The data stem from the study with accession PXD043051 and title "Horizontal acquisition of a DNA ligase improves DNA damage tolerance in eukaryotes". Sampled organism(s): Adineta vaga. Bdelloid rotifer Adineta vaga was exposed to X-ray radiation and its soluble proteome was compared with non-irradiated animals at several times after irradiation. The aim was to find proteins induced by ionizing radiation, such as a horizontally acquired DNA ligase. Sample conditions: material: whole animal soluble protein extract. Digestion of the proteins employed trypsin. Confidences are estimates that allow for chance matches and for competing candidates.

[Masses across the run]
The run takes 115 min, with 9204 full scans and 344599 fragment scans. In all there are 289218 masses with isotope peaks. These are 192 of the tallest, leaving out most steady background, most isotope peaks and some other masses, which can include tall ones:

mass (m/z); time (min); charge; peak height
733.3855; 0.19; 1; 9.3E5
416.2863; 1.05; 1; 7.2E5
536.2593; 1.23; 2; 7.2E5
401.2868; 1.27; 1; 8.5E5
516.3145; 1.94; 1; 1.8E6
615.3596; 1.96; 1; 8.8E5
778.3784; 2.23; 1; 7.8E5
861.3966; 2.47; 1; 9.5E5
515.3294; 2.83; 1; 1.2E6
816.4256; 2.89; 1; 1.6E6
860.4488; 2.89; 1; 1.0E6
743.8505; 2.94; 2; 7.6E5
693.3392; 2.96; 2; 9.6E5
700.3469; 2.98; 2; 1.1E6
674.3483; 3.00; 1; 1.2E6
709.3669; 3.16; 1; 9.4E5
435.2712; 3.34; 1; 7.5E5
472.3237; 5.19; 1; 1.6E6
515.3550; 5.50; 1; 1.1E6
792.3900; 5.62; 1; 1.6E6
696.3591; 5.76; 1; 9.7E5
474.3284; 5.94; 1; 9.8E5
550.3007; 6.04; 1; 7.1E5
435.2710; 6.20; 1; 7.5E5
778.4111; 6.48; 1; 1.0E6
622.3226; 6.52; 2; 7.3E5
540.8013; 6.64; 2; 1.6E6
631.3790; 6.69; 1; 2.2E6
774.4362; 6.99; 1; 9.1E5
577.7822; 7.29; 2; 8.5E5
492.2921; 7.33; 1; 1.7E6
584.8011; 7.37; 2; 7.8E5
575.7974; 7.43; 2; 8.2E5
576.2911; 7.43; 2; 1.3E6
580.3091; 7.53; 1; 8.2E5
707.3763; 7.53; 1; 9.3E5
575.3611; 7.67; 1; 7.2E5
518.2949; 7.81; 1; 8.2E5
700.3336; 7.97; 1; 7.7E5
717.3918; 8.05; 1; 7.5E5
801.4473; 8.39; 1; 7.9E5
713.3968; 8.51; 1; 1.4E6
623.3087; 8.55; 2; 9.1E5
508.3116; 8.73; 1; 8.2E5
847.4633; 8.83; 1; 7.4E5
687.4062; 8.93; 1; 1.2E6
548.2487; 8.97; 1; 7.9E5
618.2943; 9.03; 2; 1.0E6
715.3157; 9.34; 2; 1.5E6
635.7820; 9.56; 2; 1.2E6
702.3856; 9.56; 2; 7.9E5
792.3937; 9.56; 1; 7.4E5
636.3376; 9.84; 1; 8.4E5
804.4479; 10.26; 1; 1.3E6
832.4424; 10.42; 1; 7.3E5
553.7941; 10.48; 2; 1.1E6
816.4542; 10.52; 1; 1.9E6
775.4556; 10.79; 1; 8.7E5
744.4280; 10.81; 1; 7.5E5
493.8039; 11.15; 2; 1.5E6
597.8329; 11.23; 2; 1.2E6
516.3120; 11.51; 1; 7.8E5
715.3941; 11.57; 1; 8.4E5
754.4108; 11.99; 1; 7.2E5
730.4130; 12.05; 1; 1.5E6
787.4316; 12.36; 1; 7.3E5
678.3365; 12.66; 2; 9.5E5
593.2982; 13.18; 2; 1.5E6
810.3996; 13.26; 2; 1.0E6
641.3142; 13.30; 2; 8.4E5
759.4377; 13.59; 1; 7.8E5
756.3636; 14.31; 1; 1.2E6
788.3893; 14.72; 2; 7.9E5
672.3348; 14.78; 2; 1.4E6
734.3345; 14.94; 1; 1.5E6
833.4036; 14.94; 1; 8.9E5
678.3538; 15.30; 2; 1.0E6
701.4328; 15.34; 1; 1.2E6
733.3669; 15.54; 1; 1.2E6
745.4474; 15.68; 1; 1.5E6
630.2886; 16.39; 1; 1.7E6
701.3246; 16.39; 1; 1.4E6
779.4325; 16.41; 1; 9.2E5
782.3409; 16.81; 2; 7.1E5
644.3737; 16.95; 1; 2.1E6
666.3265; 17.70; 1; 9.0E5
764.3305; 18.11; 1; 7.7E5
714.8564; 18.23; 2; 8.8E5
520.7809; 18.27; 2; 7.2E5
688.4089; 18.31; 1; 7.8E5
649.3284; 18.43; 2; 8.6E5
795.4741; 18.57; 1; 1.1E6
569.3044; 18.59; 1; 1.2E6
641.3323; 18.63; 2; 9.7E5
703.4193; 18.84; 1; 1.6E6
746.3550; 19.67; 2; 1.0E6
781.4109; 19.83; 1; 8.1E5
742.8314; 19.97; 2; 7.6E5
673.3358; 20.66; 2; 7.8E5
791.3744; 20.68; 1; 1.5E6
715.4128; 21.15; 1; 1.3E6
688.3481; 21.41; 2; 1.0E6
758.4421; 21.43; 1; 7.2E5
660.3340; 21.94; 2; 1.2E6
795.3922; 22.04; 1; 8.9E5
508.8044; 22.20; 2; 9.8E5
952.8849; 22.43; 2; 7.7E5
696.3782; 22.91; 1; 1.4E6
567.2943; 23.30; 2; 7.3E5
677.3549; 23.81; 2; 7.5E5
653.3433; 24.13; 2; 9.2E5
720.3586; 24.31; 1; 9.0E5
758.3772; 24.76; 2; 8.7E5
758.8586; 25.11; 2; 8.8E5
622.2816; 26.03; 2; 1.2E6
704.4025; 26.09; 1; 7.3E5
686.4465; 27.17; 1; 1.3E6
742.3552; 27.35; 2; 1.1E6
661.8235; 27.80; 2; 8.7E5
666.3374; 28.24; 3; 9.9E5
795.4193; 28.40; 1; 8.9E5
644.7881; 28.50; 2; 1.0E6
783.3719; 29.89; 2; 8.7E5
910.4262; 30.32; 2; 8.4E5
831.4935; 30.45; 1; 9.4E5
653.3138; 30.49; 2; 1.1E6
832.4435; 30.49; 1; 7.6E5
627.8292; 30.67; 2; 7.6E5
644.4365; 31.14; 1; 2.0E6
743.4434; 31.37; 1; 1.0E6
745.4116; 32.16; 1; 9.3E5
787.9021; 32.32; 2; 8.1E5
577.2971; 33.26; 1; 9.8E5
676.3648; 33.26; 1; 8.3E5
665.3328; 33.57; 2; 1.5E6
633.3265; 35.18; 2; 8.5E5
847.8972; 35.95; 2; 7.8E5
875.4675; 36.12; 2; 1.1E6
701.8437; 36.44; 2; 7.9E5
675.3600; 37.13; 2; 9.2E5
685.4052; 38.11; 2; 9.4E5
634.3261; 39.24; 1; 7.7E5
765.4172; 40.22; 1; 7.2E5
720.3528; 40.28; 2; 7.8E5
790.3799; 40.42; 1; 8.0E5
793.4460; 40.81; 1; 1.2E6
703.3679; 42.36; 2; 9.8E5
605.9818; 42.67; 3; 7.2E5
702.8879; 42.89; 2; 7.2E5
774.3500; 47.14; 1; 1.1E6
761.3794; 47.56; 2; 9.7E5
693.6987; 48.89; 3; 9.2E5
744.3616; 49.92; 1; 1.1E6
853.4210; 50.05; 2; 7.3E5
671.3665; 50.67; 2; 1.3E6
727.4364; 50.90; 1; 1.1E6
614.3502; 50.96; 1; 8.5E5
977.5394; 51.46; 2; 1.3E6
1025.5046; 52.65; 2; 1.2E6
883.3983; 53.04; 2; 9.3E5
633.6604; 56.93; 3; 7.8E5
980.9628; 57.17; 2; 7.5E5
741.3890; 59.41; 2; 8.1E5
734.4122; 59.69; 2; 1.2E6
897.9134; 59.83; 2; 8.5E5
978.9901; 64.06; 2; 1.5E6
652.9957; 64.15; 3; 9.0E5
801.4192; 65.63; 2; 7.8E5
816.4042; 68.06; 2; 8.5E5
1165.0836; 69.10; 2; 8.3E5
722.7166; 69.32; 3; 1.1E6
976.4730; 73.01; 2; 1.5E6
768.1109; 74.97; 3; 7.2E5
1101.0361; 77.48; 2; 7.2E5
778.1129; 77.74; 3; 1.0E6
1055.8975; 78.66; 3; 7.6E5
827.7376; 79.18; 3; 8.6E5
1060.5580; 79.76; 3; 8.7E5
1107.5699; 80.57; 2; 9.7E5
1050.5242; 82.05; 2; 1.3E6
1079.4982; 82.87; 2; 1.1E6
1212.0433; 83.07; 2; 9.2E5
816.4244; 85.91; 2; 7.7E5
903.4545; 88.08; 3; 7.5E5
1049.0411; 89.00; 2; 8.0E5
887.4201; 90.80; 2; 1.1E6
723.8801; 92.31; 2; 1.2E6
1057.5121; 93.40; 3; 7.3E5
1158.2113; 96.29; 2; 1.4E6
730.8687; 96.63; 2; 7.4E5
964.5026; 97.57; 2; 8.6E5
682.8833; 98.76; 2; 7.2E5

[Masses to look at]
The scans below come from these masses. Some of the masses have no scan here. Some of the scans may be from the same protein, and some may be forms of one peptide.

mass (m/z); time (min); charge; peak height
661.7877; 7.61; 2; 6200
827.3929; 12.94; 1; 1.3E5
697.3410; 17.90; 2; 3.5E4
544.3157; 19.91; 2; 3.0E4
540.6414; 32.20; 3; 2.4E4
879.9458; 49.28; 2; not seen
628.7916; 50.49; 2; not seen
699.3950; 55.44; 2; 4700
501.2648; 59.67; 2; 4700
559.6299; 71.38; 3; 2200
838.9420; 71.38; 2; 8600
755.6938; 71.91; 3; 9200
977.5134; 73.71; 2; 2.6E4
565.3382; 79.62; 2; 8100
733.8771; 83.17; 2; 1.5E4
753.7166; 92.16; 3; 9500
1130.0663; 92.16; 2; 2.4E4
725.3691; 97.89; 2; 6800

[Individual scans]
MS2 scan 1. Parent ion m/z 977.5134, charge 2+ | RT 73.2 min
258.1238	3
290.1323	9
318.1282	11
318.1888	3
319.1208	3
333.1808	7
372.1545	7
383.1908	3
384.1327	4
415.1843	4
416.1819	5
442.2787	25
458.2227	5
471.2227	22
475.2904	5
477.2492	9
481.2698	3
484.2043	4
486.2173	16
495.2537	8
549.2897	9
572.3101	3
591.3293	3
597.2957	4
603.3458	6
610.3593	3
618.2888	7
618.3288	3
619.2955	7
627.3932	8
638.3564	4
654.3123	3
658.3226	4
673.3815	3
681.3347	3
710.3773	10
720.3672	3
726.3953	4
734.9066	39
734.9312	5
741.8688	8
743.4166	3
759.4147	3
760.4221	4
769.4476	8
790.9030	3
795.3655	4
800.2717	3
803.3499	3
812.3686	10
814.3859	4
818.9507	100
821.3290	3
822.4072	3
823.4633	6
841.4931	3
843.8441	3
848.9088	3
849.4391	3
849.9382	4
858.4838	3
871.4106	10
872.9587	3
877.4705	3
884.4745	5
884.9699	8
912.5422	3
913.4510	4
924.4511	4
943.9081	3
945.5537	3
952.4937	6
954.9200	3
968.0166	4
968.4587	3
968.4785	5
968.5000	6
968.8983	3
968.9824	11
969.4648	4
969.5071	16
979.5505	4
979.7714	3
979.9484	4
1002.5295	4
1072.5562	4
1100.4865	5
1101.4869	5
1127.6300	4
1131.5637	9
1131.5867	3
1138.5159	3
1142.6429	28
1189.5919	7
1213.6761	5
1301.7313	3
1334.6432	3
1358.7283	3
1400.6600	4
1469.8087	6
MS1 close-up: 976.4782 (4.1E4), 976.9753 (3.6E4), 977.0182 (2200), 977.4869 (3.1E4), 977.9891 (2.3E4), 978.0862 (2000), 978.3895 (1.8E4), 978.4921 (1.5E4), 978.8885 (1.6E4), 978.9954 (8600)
Fragment annotation: 333.1808: y3+ +ADK | 673.3815: y6+ +QIV | 760.4221: y7+ +S | 1142.6429: y11+ | 1213.6761: y12+ +A | 734.9066: y15++ +PAS | 818.9507: y17++ +PA | 884.4745: y18++ +M | 318.1282: b2+ +WM | 415.1843: b3+ +P | 486.2173: b4+ +A | 654.3123: b6+ +PA | 812.3686: b8+ +SA | 726.3953: y15-NH3++ | 290.1323: a2+ | 458.2227: a4+ | 968.5000: precursor-H2O++ | 968.9824: precursor-NH3++ | 495.2537: internal-PAPASA | 884.9699: y18++ M+1
Sequences that fit:
* WMPAPASAPTLASQIVADK 0.98
From: Uncharacterized protein (EDS130_LOCUS20364, A0A814PNG4, Adineta ricciae)

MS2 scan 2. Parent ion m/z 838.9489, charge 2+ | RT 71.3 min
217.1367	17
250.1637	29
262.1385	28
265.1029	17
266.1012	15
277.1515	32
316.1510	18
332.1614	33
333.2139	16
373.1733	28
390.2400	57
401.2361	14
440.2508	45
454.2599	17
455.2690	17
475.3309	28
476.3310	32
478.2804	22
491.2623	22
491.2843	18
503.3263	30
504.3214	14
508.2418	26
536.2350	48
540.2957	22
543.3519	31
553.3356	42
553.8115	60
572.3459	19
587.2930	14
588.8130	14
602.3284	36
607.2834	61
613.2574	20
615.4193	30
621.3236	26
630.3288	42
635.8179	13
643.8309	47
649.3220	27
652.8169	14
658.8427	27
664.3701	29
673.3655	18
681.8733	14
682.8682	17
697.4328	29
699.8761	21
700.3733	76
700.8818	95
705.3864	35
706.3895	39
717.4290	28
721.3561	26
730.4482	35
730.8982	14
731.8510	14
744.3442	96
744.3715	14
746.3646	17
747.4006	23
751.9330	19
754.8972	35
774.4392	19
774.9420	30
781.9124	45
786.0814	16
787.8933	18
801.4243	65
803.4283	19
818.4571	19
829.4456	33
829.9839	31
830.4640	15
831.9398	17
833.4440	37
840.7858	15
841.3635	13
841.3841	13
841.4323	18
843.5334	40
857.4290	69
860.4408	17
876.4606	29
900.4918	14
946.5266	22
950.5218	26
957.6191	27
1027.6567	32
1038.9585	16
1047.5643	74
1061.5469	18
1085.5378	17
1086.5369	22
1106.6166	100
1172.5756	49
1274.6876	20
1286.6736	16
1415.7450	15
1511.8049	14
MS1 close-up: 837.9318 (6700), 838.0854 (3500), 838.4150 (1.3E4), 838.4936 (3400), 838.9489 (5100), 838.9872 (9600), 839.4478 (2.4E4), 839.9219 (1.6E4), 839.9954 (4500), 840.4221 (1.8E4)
Fragment annotation: 262.1385: y2+ +DK | 664.3701: y6+ | 801.4243: y7+ +H | 900.4918: y8+ +V | 1047.5643: y9+ +F | 1274.6876: y11+ +NI | 754.8972: y13++ +FS | 803.4283: y14++ +P | 630.3288: b6+ | 876.4606: b8+ +FV | 658.8427: b12++ | 1415.7450: b13+ +V | 602.3284: a6+
Sequences that fit:
* APFSNIFVHGFVVDK 0.90
From: Large ribosomal subunit protein bL19m (XAT740_LOCUS30482, A0A815FZN7, Adineta ricciae)
Probable co-eluting peptide: KDEYLALLDKLNIK/2 at m/z 838.49, with 373.1733: b3+ | 536.2350: b4+ | 615.4193: y5+ | 649.3220: b5+ | 730.4482: y6+ | 833.4440: b7+ | 843.5334: y7+ | 946.5266: b8+ | 1027.6567: y9+ | 1061.5469: b9+

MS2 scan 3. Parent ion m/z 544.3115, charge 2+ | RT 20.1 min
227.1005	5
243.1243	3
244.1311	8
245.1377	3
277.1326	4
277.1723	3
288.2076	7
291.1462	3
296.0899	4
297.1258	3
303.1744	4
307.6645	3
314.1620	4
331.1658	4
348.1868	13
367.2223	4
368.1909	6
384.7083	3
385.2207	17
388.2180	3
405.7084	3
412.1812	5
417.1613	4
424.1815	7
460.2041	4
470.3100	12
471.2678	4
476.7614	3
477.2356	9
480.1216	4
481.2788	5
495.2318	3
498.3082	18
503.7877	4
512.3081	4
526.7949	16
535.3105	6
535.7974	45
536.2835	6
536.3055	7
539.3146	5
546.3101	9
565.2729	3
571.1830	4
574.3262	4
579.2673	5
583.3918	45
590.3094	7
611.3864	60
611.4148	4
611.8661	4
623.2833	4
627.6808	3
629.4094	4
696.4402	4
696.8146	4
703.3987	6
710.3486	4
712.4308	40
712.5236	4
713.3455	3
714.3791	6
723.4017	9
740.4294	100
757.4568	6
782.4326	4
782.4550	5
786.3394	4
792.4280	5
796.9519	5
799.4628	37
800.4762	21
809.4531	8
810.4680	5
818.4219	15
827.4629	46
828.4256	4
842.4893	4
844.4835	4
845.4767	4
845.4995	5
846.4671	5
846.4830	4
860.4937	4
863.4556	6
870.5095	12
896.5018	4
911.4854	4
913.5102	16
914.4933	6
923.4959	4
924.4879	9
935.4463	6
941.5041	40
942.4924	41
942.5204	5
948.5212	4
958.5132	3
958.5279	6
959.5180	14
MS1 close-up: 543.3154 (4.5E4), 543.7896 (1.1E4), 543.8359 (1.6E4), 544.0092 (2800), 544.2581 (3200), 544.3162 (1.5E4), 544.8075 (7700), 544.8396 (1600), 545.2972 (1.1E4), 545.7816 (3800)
Fragment annotation: 348.1868: y3+ +SNK | 477.2356: y4+ +E | 590.3094: y5+ +L | 703.3987: y6+ +L | 818.4219: y7+ +D | 385.2207: b3+ +LRD | 498.3082: b4+ +L | 611.3864: b5+ +L | 740.4294: b6+ +E | 827.4629: b7+ +S | 941.5041: b8+ +N | 244.1311: y2-NH3+ | 331.1658: y3-NH3+ | 460.2041: y4-NH3+ | 368.1909: b3-NH3+ | 481.2788: b4-NH3+ | 723.4017: b6-NH3+ | 809.4531: b7-H2O+ | 923.4959: b8-H2O+ | 924.4879: b8-NH3+ | 470.3100: a4+ | 583.3918: a5+ | 712.4308: a6+ | 799.4628: a7+ | 913.5102: a8+ | 535.7974: precursor-NH3++
Sequences that fit:
* LRDLLESNK 0.99
From: Uncharacterized protein (EDS130_LOCUS12123, A0A814CXY2, Adineta ricciae)

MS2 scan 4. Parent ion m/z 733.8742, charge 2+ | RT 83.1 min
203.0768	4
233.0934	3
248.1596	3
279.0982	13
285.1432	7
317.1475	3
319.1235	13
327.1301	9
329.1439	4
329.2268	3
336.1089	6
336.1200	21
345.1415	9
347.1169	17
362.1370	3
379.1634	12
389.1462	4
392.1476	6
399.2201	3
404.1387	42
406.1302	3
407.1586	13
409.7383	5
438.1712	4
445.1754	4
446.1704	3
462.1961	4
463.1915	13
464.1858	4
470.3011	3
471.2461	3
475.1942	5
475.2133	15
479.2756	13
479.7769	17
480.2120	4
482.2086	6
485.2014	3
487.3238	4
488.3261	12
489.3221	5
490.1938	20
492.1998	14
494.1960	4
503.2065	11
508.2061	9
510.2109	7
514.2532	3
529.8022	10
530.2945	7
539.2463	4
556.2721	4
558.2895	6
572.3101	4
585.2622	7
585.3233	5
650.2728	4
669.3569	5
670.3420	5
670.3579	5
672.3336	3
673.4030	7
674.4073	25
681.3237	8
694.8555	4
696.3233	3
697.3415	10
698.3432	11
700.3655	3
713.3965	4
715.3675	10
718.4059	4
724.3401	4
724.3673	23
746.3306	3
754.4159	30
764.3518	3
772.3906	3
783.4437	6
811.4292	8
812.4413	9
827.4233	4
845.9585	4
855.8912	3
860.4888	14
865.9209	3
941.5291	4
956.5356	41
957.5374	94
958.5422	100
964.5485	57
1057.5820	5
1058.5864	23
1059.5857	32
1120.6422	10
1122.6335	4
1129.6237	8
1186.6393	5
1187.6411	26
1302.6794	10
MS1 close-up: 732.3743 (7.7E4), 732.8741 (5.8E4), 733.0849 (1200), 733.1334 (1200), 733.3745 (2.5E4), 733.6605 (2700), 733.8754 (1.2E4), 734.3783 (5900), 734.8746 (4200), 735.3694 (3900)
Fragment annotation: 248.1596: y2+ +TK | 558.2895: y4+ +FY | 754.4159: y6+ +PV | 964.5485: y8+ +PI | 1120.6422: y10+ +GV | 347.1169: b2+ +C[+57.0215]W | 404.1387: b3+ +G | 503.2065: b4+ +V | 485.2014: b4-H2O+ | 319.1235: a2+ | 475.2133: a4+
Sequences that fit:
* C[+57.0215]WGVPIPVFYTK 0.90
From: Large ribosomal subunit protein bL19m (XAT740_LOCUS30482, A0A815FZN7, Adineta ricciae)
Probable co-eluting peptide: YDGATPWWNLLK/2 at m/z 732.37, with 279.0982: b2+ | 336.1200: b3+ | 407.1586: b4+ | 487.3238: y4+ | 508.2061: b5+ | 673.4030: y5+ | 956.5356: y7+ | 1057.5820: y8+

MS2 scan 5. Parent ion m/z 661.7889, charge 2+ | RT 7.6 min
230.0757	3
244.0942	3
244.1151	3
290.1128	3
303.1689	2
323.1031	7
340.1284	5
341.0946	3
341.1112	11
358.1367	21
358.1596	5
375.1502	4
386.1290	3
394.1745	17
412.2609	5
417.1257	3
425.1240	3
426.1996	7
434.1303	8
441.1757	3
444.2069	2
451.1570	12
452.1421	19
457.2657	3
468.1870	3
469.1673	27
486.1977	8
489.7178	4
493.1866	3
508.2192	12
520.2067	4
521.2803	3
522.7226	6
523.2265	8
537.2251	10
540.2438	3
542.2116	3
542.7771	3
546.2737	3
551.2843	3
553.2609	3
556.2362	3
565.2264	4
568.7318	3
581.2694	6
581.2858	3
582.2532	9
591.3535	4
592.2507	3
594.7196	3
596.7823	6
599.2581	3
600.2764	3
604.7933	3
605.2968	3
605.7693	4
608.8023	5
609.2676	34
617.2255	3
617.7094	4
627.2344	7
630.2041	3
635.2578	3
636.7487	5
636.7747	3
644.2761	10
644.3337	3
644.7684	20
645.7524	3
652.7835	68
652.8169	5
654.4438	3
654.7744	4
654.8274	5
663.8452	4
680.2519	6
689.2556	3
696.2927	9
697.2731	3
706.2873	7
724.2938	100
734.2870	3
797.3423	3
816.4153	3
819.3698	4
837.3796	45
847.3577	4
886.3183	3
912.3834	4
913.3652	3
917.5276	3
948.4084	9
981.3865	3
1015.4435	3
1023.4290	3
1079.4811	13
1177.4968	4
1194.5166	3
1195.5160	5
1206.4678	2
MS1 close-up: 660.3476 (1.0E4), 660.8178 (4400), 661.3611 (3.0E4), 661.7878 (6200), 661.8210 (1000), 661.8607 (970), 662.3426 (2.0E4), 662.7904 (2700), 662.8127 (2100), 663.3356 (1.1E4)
Fragment annotation: 394.1745: y3+ +SC[+57.0215]K | 508.2192: y4+ +N | 609.2676: y5+ +T | 724.2938: y6+ +D | 837.3796: y7+ +L | 1079.4811: y9+ +NQ | 540.2438: y9++ | 1194.5166: y10+ +D | 244.0942: b2+ +QD | 358.1367: b3+ +N | 486.1977: b4+ +Q | 706.2873: y6-H2O+ | 819.3698: y7-H2O+ | 948.4084: y8-NH3+ | 340.1284: b3-H2O+ | 341.1112: b3-NH3+ | 468.1870: b4-H2O+ | 469.1673: b4-NH3+ | 581.2694: b5-H2O+ | 582.2532: b5-NH3+ | 696.2927: b6-H2O+ | 797.3423: b7-H2O+ | 652.7835: precursor-H2O++ | 230.0757: internal-DN | 444.2069: internal-LDTN
Sequences that fit:
* QDNQLDTNSC[+57.0215]K 0.99
From: a variant or close relative of Phosphatidylinositol-3,4,5-trisphosphate 3-phosphatase (EDS130_LOCUS15577, A0A814HTD5, Adineta ricciae)

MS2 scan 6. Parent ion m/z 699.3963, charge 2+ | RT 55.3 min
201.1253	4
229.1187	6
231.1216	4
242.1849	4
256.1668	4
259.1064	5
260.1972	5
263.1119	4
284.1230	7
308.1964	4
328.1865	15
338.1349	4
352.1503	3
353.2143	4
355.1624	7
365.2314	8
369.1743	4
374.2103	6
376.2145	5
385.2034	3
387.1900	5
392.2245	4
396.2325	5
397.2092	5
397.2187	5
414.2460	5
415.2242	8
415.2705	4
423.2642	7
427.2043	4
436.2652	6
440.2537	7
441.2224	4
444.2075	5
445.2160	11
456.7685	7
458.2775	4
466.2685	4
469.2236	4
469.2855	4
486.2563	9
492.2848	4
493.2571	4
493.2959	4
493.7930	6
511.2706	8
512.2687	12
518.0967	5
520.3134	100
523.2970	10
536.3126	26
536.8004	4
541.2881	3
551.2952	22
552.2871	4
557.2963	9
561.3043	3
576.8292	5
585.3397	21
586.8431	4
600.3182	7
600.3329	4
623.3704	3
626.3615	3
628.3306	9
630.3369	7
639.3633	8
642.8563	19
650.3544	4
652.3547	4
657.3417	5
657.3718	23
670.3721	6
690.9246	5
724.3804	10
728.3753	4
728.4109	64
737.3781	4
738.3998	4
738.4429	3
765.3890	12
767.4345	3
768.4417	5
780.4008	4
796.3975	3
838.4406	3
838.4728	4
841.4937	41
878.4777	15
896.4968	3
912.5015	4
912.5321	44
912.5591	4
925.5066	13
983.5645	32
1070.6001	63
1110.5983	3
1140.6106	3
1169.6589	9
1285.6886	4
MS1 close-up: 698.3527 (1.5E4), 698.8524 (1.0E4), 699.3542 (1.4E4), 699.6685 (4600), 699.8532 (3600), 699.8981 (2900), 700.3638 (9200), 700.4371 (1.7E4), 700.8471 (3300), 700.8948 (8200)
Fragment annotation: 260.1972: y2+ +LK | 423.2642: y3+ +Y | 520.3134: y4+ +P | 657.3718: y5+ +H | 728.4109: y6+ +A | 841.4937: y7+ +L | 912.5321: y8+ +A | 456.7685: y8++ | 983.5645: y9+ +A | 492.2848: y9++ | 1070.6001: y10+ +S | 1169.6589: y11+ +V | 585.3397: y11++ | 642.8563: y12++ +D | 229.1187: b2+ +ID | 328.1865: b3+ +V | 415.2242: b4+ +S | 486.2563: b5+ +A | 557.2963: b6+ +A | 670.3721: b7+ +L | 878.4777: b9+ +AH | 242.1849: y2-H2O+ | 576.8292: y11-NH3++ | 397.2092: b4-H2O+ | 201.1253: a2+ | 256.1668: internal-AAL | 374.2103: internal-PYL | 469.2236: internal-AHPY | 511.2706: internal-HPYL
Sequences that fit:
* IDVSAALAHPYLK 0.99
From: Mitogen-activated protein kinase (BJG266_LOCUS30504, A0A815BAN3, Adineta steineri)

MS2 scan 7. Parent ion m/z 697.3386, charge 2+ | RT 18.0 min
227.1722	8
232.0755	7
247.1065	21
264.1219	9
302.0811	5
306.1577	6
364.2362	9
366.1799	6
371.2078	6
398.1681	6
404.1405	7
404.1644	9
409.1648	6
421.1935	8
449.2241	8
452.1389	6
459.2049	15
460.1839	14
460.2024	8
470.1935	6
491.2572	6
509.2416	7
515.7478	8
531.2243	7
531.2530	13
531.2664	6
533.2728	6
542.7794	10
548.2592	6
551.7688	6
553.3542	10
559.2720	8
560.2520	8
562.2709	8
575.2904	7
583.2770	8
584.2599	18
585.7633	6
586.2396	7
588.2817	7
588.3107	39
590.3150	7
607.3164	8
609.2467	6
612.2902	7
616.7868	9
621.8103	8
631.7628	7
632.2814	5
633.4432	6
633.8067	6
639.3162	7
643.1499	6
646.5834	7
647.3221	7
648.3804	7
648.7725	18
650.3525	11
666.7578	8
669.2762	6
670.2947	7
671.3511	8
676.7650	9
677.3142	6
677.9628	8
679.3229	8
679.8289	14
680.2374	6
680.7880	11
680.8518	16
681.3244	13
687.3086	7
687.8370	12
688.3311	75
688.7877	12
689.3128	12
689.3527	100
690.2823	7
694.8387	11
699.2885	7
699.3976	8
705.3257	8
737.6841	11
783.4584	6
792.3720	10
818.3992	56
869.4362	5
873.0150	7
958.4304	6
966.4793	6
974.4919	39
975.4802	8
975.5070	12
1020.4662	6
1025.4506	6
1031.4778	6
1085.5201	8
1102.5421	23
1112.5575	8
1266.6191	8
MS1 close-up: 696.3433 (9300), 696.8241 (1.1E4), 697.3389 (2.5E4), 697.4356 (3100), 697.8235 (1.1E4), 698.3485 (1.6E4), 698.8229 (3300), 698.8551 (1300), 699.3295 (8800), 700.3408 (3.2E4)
Fragment annotation: 491.2572: y4+ | 588.3107: y5+ +P | 689.3527: y6+ +T | 818.3992: y7+ +E | 974.4919: y9+ +GV | 1102.5421: y10+ +Q | 551.7688: y10++ | 705.3257: b6+ | 671.3511: y6-H2O+ | 1085.5201: y10-NH3+ | 542.7794: y10-H2O++ | 459.2049: b4-H2O+ | 460.1839: b4-NH3+ | 687.3086: b6-H2O+ | 688.3311: precursor-H2O++
Sequences that fit:
* QYQGVETPSQTR 0.90
From: Phosphatidylinositol-3,4,5-trisphosphate 3-phosphatase (EDS130_LOCUS15577, A0A814HTD5, Adineta ricciae)

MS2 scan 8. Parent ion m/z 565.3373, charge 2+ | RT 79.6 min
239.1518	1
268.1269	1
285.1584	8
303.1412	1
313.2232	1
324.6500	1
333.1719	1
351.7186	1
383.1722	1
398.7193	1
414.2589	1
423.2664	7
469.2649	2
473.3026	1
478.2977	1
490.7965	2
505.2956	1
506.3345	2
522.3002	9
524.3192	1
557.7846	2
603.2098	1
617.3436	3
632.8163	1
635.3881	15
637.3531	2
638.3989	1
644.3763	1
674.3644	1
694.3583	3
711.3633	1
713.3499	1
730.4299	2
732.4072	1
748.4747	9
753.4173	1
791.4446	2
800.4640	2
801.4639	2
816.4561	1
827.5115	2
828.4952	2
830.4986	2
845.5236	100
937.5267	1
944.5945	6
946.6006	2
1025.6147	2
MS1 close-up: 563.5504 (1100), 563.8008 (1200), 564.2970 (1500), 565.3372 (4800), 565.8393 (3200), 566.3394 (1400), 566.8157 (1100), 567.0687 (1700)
Fragment annotation: 522.3002: y4+ | 635.3881: y5+ +L | 748.4747: y6+ +L | 845.5236: y7+ +P | 423.2664: y7++ | 944.5945: y8+ +V | 285.1584: b3+ +NAV | 827.5115: y7-H2O+ | 828.4952: y7-NH3+ | 414.2589: y7-H2O++ | 268.1269: b3-NH3+
Sequences that fit:
* NAVPLLSIFR 0.99
From: EF-hand domain-containing protein (XAT740_LOCUS36366, A0A815P1L7, Adineta ricciae)

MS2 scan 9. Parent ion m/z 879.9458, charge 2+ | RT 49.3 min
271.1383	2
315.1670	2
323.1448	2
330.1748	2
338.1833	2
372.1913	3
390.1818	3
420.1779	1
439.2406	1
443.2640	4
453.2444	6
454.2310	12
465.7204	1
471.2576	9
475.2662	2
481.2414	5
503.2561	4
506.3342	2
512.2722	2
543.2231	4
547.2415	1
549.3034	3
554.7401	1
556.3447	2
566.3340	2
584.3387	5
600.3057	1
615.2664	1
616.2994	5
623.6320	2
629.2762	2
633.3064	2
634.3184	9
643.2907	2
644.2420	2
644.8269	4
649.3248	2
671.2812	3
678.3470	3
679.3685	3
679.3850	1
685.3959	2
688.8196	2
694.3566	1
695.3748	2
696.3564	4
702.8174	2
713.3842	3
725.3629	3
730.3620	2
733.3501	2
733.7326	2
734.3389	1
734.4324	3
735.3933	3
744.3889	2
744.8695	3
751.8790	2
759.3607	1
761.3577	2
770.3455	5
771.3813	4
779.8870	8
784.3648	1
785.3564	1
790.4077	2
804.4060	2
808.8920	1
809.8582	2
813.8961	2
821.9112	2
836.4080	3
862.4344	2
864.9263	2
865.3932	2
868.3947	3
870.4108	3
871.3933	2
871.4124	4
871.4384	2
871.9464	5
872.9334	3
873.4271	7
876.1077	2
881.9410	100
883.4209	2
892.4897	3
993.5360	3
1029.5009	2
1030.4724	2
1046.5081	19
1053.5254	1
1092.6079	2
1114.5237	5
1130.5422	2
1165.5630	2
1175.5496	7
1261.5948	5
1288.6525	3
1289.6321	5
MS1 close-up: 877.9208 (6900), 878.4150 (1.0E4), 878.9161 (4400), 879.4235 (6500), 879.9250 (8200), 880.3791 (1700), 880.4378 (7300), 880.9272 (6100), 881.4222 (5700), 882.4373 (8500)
Fragment annotation: 481.2414: y5+ | 725.3629: y7+ +MI | 862.4344: y8+ +H | 1046.5081: y10+ +PS | 1175.5496: y11+ +E | 1288.6525: y12+ +I | 644.8269: y12++ | 694.3566: y13++ +V | 779.8870: y15++ +GN | 372.1913: b4+ | 471.2576: b5+ +V | 584.3387: b6+ +I | 713.3842: b7+ +E | 1165.5630: b11+ | 1029.5009: y10-NH3+ | 771.3813: y15-NH3++ | 453.2444: b5-H2O+ | 454.2310: b5-NH3+ | 566.3340: b6-H2O+ | 695.3748: b7-H2O+ | 696.3564: b7-NH3+ | 443.2640: a5+ | 556.3447: a6+ | 871.4384: precursor-NH3++ | 271.1383: internal-GNV | 871.9464: precursor-NH3++ M+1
Sequences that fit:
* SIGNVIEPSHMIYGGGK 0.99
From: Large ribosomal subunit protein bL19m (XAT740_LOCUS30482, A0A815FZN7, Adineta ricciae)

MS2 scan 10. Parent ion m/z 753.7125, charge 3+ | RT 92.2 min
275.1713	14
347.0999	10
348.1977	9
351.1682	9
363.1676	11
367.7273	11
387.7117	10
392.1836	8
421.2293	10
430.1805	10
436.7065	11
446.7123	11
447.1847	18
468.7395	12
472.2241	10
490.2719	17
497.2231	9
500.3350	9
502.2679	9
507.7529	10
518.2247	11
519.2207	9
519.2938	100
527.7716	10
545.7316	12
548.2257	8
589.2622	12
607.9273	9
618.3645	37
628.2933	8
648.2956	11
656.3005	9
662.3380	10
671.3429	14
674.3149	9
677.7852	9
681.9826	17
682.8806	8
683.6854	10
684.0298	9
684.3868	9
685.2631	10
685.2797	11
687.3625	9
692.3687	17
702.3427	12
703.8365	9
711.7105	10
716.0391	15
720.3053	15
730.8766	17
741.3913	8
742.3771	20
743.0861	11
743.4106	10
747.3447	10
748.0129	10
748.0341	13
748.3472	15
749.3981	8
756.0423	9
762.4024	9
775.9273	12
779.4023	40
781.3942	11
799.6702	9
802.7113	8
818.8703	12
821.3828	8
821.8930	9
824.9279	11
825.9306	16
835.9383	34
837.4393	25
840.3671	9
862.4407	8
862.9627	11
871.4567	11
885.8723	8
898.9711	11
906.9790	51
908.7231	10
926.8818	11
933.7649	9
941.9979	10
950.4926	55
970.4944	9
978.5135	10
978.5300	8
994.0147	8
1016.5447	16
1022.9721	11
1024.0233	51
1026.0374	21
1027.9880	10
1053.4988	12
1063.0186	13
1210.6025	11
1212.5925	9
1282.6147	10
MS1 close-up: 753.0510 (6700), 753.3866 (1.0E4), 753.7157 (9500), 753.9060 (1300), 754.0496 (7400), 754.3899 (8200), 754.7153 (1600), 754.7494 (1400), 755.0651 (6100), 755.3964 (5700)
Fragment annotation: 275.1713: y3+ +AGK | 519.2938: y5+ +PF | 618.3645: y6+ +V | 978.5135: y9+ +SC[+57.0215]I | 1210.6025: y11+ +TM | 662.3380: y12++ +L | 730.8766: y13++ +H | 779.4023: y14++ +P | 835.9383: y15++ +L | 871.4567: y16++ +A | 906.9790: y17++ +A | 950.4926: y18++ +S | 1024.0233: y19++ +F | 447.1847: b4+ | 518.2247: b5+ +A | 589.2622: b6+ +A | 702.3427: b7+ +L | 468.7395: b9++ +PH | 821.3828: b15++ | 502.2679: y5-NH3+ | 862.4407: y16-H2O++ | 862.9627: y16-NH3++ | 941.9979: y18-NH3++ | 781.3942: b8-H2O+ | 748.0341: precursor-NH3+++
Sequences that fit:
* DPFSAALPHLTMSC[+57.0215]IVPFAGK 0.99
From: Major facilitator superfamily (MFS) profile domain-containing protein (EDS130_LOCUS18836, A0A814MFR2, Adineta ricciae)

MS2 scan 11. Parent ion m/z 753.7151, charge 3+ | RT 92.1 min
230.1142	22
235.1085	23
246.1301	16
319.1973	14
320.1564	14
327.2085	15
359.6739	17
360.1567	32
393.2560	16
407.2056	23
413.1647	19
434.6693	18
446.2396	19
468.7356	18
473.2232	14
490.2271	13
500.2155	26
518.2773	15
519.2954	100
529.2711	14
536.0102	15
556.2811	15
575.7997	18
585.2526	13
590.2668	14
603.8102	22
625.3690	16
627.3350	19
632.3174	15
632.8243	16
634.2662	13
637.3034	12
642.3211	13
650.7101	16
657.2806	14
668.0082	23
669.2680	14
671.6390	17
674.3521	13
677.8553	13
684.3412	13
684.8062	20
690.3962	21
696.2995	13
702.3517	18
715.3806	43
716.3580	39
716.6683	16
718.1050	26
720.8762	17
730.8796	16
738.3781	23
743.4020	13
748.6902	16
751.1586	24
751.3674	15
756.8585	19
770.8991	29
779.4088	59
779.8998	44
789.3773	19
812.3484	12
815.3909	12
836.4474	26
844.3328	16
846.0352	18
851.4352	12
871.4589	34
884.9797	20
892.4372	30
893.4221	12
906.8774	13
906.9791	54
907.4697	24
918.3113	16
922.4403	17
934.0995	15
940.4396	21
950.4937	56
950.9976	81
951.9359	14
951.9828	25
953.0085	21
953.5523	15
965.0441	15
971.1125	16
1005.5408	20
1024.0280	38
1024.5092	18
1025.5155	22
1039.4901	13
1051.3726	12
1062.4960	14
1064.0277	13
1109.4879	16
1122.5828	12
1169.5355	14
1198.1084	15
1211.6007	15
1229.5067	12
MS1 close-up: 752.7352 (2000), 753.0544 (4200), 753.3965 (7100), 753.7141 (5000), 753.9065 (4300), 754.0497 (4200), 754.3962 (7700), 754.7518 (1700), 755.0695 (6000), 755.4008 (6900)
The same precursor as scan 10 and at about the same time. Recurring here: scan 10's b9++, y5+, y13++, y14++, y16++, y17++, y18++ and y19++.
Fragment annotation: 519.2954: y5+ | 446.2396: y8++ +C[+57.0215]IV | 730.8796: y13++ | 779.4088: y14++ +P | 871.4589: y16++ +AL | 906.9791: y17++ +A | 950.4937: y18++ +S | 1024.0280: y19++ +F | 360.1567: b3+ +DPF | 702.3517: b7+ | 468.7356: b9++ +PH | 575.7997: b11++ +LT | 770.8991: y14-NH3++ | 1064.0277: y20-NH3++ | 500.2155: b5-H2O+ | 684.3412: b7-H2O+ | 632.3174: b12-H2O++ | 674.3521: a7+ | 230.1142: internal-SAA | 632.8243: b12-H2O++ M+1 | 950.9976: y18++ M+1
Sequences that fit:
* DPFSAALPHLTMSC[+57.0215]IVPFAGK 0.99
From: Major facilitator superfamily (MFS) profile domain-containing protein (EDS130_LOCUS18836, A0A814MFR2, Adineta ricciae)

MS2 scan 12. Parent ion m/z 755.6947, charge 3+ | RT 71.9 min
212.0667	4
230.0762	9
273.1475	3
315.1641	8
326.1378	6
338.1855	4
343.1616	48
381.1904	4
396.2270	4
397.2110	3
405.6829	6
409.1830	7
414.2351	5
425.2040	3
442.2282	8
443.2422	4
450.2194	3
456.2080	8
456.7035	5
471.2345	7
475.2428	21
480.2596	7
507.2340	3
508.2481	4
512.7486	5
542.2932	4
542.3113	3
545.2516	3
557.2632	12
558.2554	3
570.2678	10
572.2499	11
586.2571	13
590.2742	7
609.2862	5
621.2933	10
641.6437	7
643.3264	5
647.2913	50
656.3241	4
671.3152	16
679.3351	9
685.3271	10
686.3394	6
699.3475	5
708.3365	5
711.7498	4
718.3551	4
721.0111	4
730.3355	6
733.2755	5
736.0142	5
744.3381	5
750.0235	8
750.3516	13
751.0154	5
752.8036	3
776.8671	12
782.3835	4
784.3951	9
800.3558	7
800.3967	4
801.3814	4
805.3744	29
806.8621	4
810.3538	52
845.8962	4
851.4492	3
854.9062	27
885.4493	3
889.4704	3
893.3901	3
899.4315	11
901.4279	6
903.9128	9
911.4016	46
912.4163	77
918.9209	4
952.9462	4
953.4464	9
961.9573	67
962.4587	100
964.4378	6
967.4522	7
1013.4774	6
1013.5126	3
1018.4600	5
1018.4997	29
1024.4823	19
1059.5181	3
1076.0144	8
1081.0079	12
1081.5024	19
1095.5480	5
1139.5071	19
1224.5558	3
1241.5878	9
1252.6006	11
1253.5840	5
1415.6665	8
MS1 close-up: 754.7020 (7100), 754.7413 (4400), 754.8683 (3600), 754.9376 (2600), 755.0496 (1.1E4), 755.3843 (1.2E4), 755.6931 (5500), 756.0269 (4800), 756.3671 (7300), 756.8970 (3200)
Fragment annotation: 338.1855: y2+ +YR | 475.2428: y3+ +H | 590.2742: y4+ +D | 647.2913: y5+ +G | 810.3538: y6+ +Y | 405.6829: y6++ | 911.4016: y7+ +T | 456.2080: y7++ | 1024.4823: y8+ +L | 512.7486: y8++ | 1139.5071: y9+ +D | 570.2678: y9++ | 1252.6006: y10+ +L | 1415.6665: y11+ +Y | 708.3365: y11++ | 776.8671: y12++ +H | 805.3744: y13++ +G | 854.9062: y14++ +V | 912.4163: y15++ +D | 961.9573: y16++ +V | 641.6437: y16+++ | 1018.4997: y17++ +I | 679.3351: y17+++ | 1076.0144: y18++ +D | 230.0762: b2+ +ND | 343.1616: b3+ +I | 442.2282: b4+ +V | 557.2632: b5+ +D | 656.3241: b6+ +V | 1013.4774: b9+ +GHY | 507.2340: b9++ | 1241.5878: b11+ +LD | 621.2933: b11++ | 964.4378: b17++ | 572.2499: y4-H2O+ | 893.3901: y7-H2O+ | 845.8962: y14-H2O++ | 903.9128: y15-NH3++ | 952.9462: y16-H2O++ | 953.4464: y16-NH3++ | 212.0667: b2-H2O+ | 326.1378: b3-NH3+ | 425.2040: b4-NH3+ | 1224.5558: b11-NH3+ | 801.3814: b14-NH3++ | 315.1641: a3+ | 414.2351: a4+ | 750.0235: precursor-NH3+++ | 409.1830: internal-DVGH | 471.2345: internal-GHYL | 750.3516: precursor-NH3+++ M+1 | 962.4587: y16++ M+1
Sequences that fit:
* NDIVDVGHYLDLTYGDHYR 0.99
From: Phosphatidylinositol-3,4,5-trisphosphate 3-phosphatase (EDS130_LOCUS15577, A0A814HTD5, Adineta ricciae)

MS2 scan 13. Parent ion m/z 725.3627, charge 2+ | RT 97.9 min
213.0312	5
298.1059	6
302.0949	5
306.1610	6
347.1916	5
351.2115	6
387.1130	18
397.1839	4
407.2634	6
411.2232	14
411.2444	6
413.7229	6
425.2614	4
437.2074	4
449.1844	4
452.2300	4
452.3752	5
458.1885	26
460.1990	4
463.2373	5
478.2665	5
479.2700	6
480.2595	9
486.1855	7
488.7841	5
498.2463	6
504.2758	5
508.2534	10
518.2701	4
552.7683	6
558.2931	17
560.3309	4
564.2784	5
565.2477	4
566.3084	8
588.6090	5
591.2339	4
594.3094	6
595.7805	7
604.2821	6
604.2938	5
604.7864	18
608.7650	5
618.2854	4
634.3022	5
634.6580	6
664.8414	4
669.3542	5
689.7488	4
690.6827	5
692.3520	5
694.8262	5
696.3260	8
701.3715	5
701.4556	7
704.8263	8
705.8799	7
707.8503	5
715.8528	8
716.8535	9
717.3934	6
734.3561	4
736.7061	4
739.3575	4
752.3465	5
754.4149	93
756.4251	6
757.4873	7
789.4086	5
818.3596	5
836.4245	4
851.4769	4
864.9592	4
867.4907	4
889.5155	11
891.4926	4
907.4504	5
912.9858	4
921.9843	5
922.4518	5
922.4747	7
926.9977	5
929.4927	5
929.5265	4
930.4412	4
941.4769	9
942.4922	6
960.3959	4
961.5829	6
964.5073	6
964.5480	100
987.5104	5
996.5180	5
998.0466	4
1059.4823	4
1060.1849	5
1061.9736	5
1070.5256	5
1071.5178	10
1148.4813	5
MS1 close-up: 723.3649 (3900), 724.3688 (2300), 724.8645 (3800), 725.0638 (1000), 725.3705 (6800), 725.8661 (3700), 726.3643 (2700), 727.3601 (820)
Against scan 4, the neutral mass is about 17.02 Da lighter. Recurring here: that scan's y4+, y6+ and y8+. Moved by the same mass: that scan's b3+ to 387.1130, b4+ to 486.1855.
Fragment annotation: 411.2232: y3+ +YTK | 558.2931: y4+ +F | 754.4149: y6+ +PV | 867.4907: y7+ +I | 964.5480: y8+ +P | 387.1130: b3+ +C[+39.9949]WG | 486.1855: b4+ +V | 696.3260: b6+ +PI | 302.0949: a2+ | 458.1885: a4+ | 716.8535: precursor-NH3++ | 407.2634: internal-VPIP | 717.3934: internal-PIPVFY
Sequences that fit:
* C[+39.9949]WGVPIPVFYTK 0.65
From: Large ribosomal subunit protein bL19m (XAT740_LOCUS30482, A0A815FZN7, Adineta ricciae), if the peptide is right

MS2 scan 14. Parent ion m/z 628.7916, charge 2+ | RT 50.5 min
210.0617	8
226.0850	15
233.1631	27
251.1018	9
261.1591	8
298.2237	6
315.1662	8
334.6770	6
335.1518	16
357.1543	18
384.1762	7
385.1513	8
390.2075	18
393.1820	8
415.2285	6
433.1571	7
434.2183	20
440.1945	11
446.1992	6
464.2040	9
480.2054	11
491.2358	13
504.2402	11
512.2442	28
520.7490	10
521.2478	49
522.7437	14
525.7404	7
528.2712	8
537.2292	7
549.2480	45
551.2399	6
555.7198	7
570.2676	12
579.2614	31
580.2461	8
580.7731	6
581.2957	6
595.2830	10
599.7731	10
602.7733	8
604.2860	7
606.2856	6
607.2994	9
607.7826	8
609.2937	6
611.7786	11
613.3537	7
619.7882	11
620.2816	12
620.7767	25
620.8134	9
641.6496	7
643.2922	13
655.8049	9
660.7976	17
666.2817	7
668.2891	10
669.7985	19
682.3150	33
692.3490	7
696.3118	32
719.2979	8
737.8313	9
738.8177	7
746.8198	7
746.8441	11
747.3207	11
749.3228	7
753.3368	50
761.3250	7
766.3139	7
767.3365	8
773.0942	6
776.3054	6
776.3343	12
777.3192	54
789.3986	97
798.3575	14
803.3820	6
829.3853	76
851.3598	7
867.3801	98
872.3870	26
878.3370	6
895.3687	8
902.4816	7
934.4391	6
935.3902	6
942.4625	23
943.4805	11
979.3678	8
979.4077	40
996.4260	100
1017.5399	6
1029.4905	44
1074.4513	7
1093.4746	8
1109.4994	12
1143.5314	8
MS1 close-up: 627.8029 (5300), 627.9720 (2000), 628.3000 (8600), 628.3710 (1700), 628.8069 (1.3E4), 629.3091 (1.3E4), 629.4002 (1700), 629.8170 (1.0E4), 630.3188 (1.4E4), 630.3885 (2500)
Fragment annotation: 335.1518: y2+ +C[+57.0215]R | 434.2183: y3+ +V | 549.2480: y4+ +D | 696.3118: y5+ +F | 753.3368: y6+ +G | 867.3801: y7+ +N | 996.4260: y8+ +E | 1109.4994: y9+ +L | 261.1591: b2+ +FL | 390.2075: b3+ +E | 504.2402: b4+ +N | 979.4077: y8-NH3+ | 233.1631: a2+ | 619.7882: precursor-H2O++ | 620.2816: precursor-NH3++
Sequences that fit:
* FLENGFDVC[+57.0215]R 0.99
From: Large ribosomal subunit protein bL19m (XAT740_LOCUS30482, A0A815FZN7, Adineta ricciae)
Probable co-eluting peptide: LNSLFSADAYR/2 at m/z 628.82, with 315.1662: b3+ | 595.2830: y5+ | 682.3150: y6+ | 829.3853: y7+

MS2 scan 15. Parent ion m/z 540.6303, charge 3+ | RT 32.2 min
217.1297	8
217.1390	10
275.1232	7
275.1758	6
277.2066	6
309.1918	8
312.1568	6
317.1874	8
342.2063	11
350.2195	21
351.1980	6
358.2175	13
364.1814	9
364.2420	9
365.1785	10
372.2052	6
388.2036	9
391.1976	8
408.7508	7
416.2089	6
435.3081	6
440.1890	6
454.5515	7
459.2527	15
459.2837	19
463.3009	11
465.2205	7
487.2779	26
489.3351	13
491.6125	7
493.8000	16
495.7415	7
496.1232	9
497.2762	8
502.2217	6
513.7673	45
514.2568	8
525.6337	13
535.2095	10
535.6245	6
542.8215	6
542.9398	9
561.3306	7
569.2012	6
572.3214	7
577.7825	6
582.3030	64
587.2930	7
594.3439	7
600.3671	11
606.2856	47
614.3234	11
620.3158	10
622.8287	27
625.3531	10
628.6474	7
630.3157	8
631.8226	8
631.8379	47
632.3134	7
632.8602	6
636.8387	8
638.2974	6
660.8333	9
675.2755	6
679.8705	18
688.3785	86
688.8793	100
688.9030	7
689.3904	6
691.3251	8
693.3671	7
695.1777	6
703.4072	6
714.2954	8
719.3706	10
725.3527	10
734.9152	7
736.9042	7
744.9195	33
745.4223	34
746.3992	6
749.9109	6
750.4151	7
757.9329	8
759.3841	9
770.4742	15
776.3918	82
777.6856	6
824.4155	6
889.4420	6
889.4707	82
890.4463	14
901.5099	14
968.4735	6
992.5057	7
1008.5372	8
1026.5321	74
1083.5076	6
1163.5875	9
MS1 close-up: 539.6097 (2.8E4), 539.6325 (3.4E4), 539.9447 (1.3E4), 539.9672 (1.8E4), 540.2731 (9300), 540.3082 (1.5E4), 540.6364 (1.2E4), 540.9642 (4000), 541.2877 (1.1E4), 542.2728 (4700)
Fragment annotation: 391.1976: y3+ +SER | 606.2856: y5+ +SQ | 719.3706: y6+ +I | 776.3918: y7+ +G | 889.4707: y8+ +L | 1026.5321: y9+ +H | 513.7673: y9++ | 1163.5875: y10+ +H | 582.3030: y10++ | 631.8379: y11++ +V | 688.3785: y12++ +I | 459.2527: y12+++ | 744.9195: y13++ +L | 358.2175: b3+ +MLI | 594.3439: b5+ +VH | 901.5099: b8+ +HLG | 502.2217: y4-NH3+ | 1008.5372: y9-H2O+ | 622.8287: y11-H2O++ | 679.8705: y12-NH3++ | 217.1390: a2+ | 275.1232: internal-HH | 350.2195: internal-IVH | 463.3009: internal-LIVH | 487.2779: internal-IVHH | 688.8793: y12++ M+1 | 745.4223: y13++ M+1
Sequences that fit:
* MLIVHHLGISQSER 0.99
From: glutathione transferase (IZO911_LOCUS387, A0A813M7X7, Adineta steineri)

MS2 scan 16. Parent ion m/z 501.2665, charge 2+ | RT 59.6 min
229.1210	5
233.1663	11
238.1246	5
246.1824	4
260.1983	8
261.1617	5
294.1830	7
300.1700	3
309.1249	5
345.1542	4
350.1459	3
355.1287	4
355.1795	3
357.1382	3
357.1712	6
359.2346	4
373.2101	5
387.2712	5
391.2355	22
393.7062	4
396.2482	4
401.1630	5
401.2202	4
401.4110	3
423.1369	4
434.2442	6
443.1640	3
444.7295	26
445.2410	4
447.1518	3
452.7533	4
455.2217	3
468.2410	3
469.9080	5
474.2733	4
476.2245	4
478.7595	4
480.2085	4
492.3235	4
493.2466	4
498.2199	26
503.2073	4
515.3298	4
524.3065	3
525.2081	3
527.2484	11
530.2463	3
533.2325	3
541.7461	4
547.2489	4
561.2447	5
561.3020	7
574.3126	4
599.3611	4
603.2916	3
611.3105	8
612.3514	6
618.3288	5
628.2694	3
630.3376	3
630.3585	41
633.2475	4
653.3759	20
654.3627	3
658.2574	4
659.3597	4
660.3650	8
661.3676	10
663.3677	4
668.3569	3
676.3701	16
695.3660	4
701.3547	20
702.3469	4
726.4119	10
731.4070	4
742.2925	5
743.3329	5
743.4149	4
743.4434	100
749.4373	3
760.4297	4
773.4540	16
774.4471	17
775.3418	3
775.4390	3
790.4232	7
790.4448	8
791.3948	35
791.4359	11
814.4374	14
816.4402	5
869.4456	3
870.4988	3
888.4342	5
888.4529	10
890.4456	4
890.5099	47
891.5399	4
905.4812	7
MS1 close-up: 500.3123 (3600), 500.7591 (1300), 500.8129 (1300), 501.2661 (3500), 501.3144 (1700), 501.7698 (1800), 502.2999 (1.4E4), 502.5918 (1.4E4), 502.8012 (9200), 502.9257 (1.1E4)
Fragment annotation: 294.1830: y2+ +FK | 391.2355: y3+ +P | 676.3701: y6+ +GLD | 791.3948: y7+ +D | 888.4529: y8+ +P | 444.7295: y8++ | 611.3105: b6+
Sequences that fit:
* LPDGLDPFK 0.95
From: Alcohol dehydrogenase (EDS130_LOCUS30641, A0A815DRH3, Adineta ricciae)

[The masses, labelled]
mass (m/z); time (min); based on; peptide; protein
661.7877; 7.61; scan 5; QDNQLDTNSC[+57.0215]K; a variant or close relative of Phosphatidylinositol-3,4,5-trisphosphate 3-phosphatase (A0A814HTD5)
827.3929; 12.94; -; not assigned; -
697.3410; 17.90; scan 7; QYQGVETPSQTR; Phosphatidylinositol-3,4,5-trisphosphate 3-phosphatase (A0A814HTD5)
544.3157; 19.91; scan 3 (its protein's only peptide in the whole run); LRDLLESNK; Uncharacterized protein (A0A814CXY2) (rests on one peptide)
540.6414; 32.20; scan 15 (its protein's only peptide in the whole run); MLIVHHLGISQSER; glutathione transferase (A0A813M7X7) (rests on one peptide)
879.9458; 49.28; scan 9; SIGNVIEPSHMIYGGGK; Large ribosomal subunit protein bL19m (A0A815FZN7)
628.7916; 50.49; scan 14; FLENGFDVC[+57.0215]R; Large ribosomal subunit protein bL19m (A0A815FZN7)
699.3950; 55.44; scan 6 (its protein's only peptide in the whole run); IDVSAALAHPYLK; Mitogen-activated protein kinase (A0A815BAN3) (rests on one peptide)
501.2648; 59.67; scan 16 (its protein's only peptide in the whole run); LPDGLDPFK; Alcohol dehydrogenase (A0A815DRH3) (rests on one peptide)
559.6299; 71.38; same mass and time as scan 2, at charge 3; APFSNIFVHGFVVDK; Large ribosomal subunit protein bL19m (A0A815FZN7)
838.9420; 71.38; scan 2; APFSNIFVHGFVVDK; Large ribosomal subunit protein bL19m (A0A815FZN7)
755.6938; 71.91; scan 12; NDIVDVGHYLDLTYGDHYR; Phosphatidylinositol-3,4,5-trisphosphate 3-phosphatase (A0A814HTD5)
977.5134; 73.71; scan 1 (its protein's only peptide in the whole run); WMPAPASAPTLASQIVADK; Uncharacterized protein (A0A814PNG4) (rests on one peptide)
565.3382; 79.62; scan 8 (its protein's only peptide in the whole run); NAVPLLSIFR; EF-hand domain-containing protein (A0A815P1L7) (rests on one peptide)
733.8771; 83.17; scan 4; C[+57.0215]WGVPIPVFYTK; Large ribosomal subunit protein bL19m (A0A815FZN7)
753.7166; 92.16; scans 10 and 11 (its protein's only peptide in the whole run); DPFSAALPHLTMSC[+57.0215]IVPFAGK; Major facilitator superfamily (MFS) profile domain-containing protein (A0A814MFR2) (rests on one peptide)
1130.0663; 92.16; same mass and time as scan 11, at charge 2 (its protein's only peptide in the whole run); DPFSAALPHLTMSC[+57.0215]IVPFAGK; Major facilitator superfamily (MFS) profile domain-containing protein (A0A814MFR2) (rests on one peptide)
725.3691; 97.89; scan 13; C[+39.9949]WGVPIPVFYTK (uncertain); Large ribosomal subunit protein bL19m (A0A815FZN7), if the peptide is right

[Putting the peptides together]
- Scans 2, 4, 9 and 14: 4 peptides of Large ribosomal subunit protein bL19m (XAT740_LOCUS30482, A0A815FZN7, Adineta ricciae). These scans cover residues 467-478, 584-598, 606-622 and 625-634 of its 1234 residues. Scan 13 may belong here too.
- Scans 5, 7 and 12: 3 peptides of Phosphatidylinositol-3,4,5-trisphosphate 3-phosphatase (EDS130_LOCUS15577, A0A814HTD5, Adineta ricciae) or of its close relatives.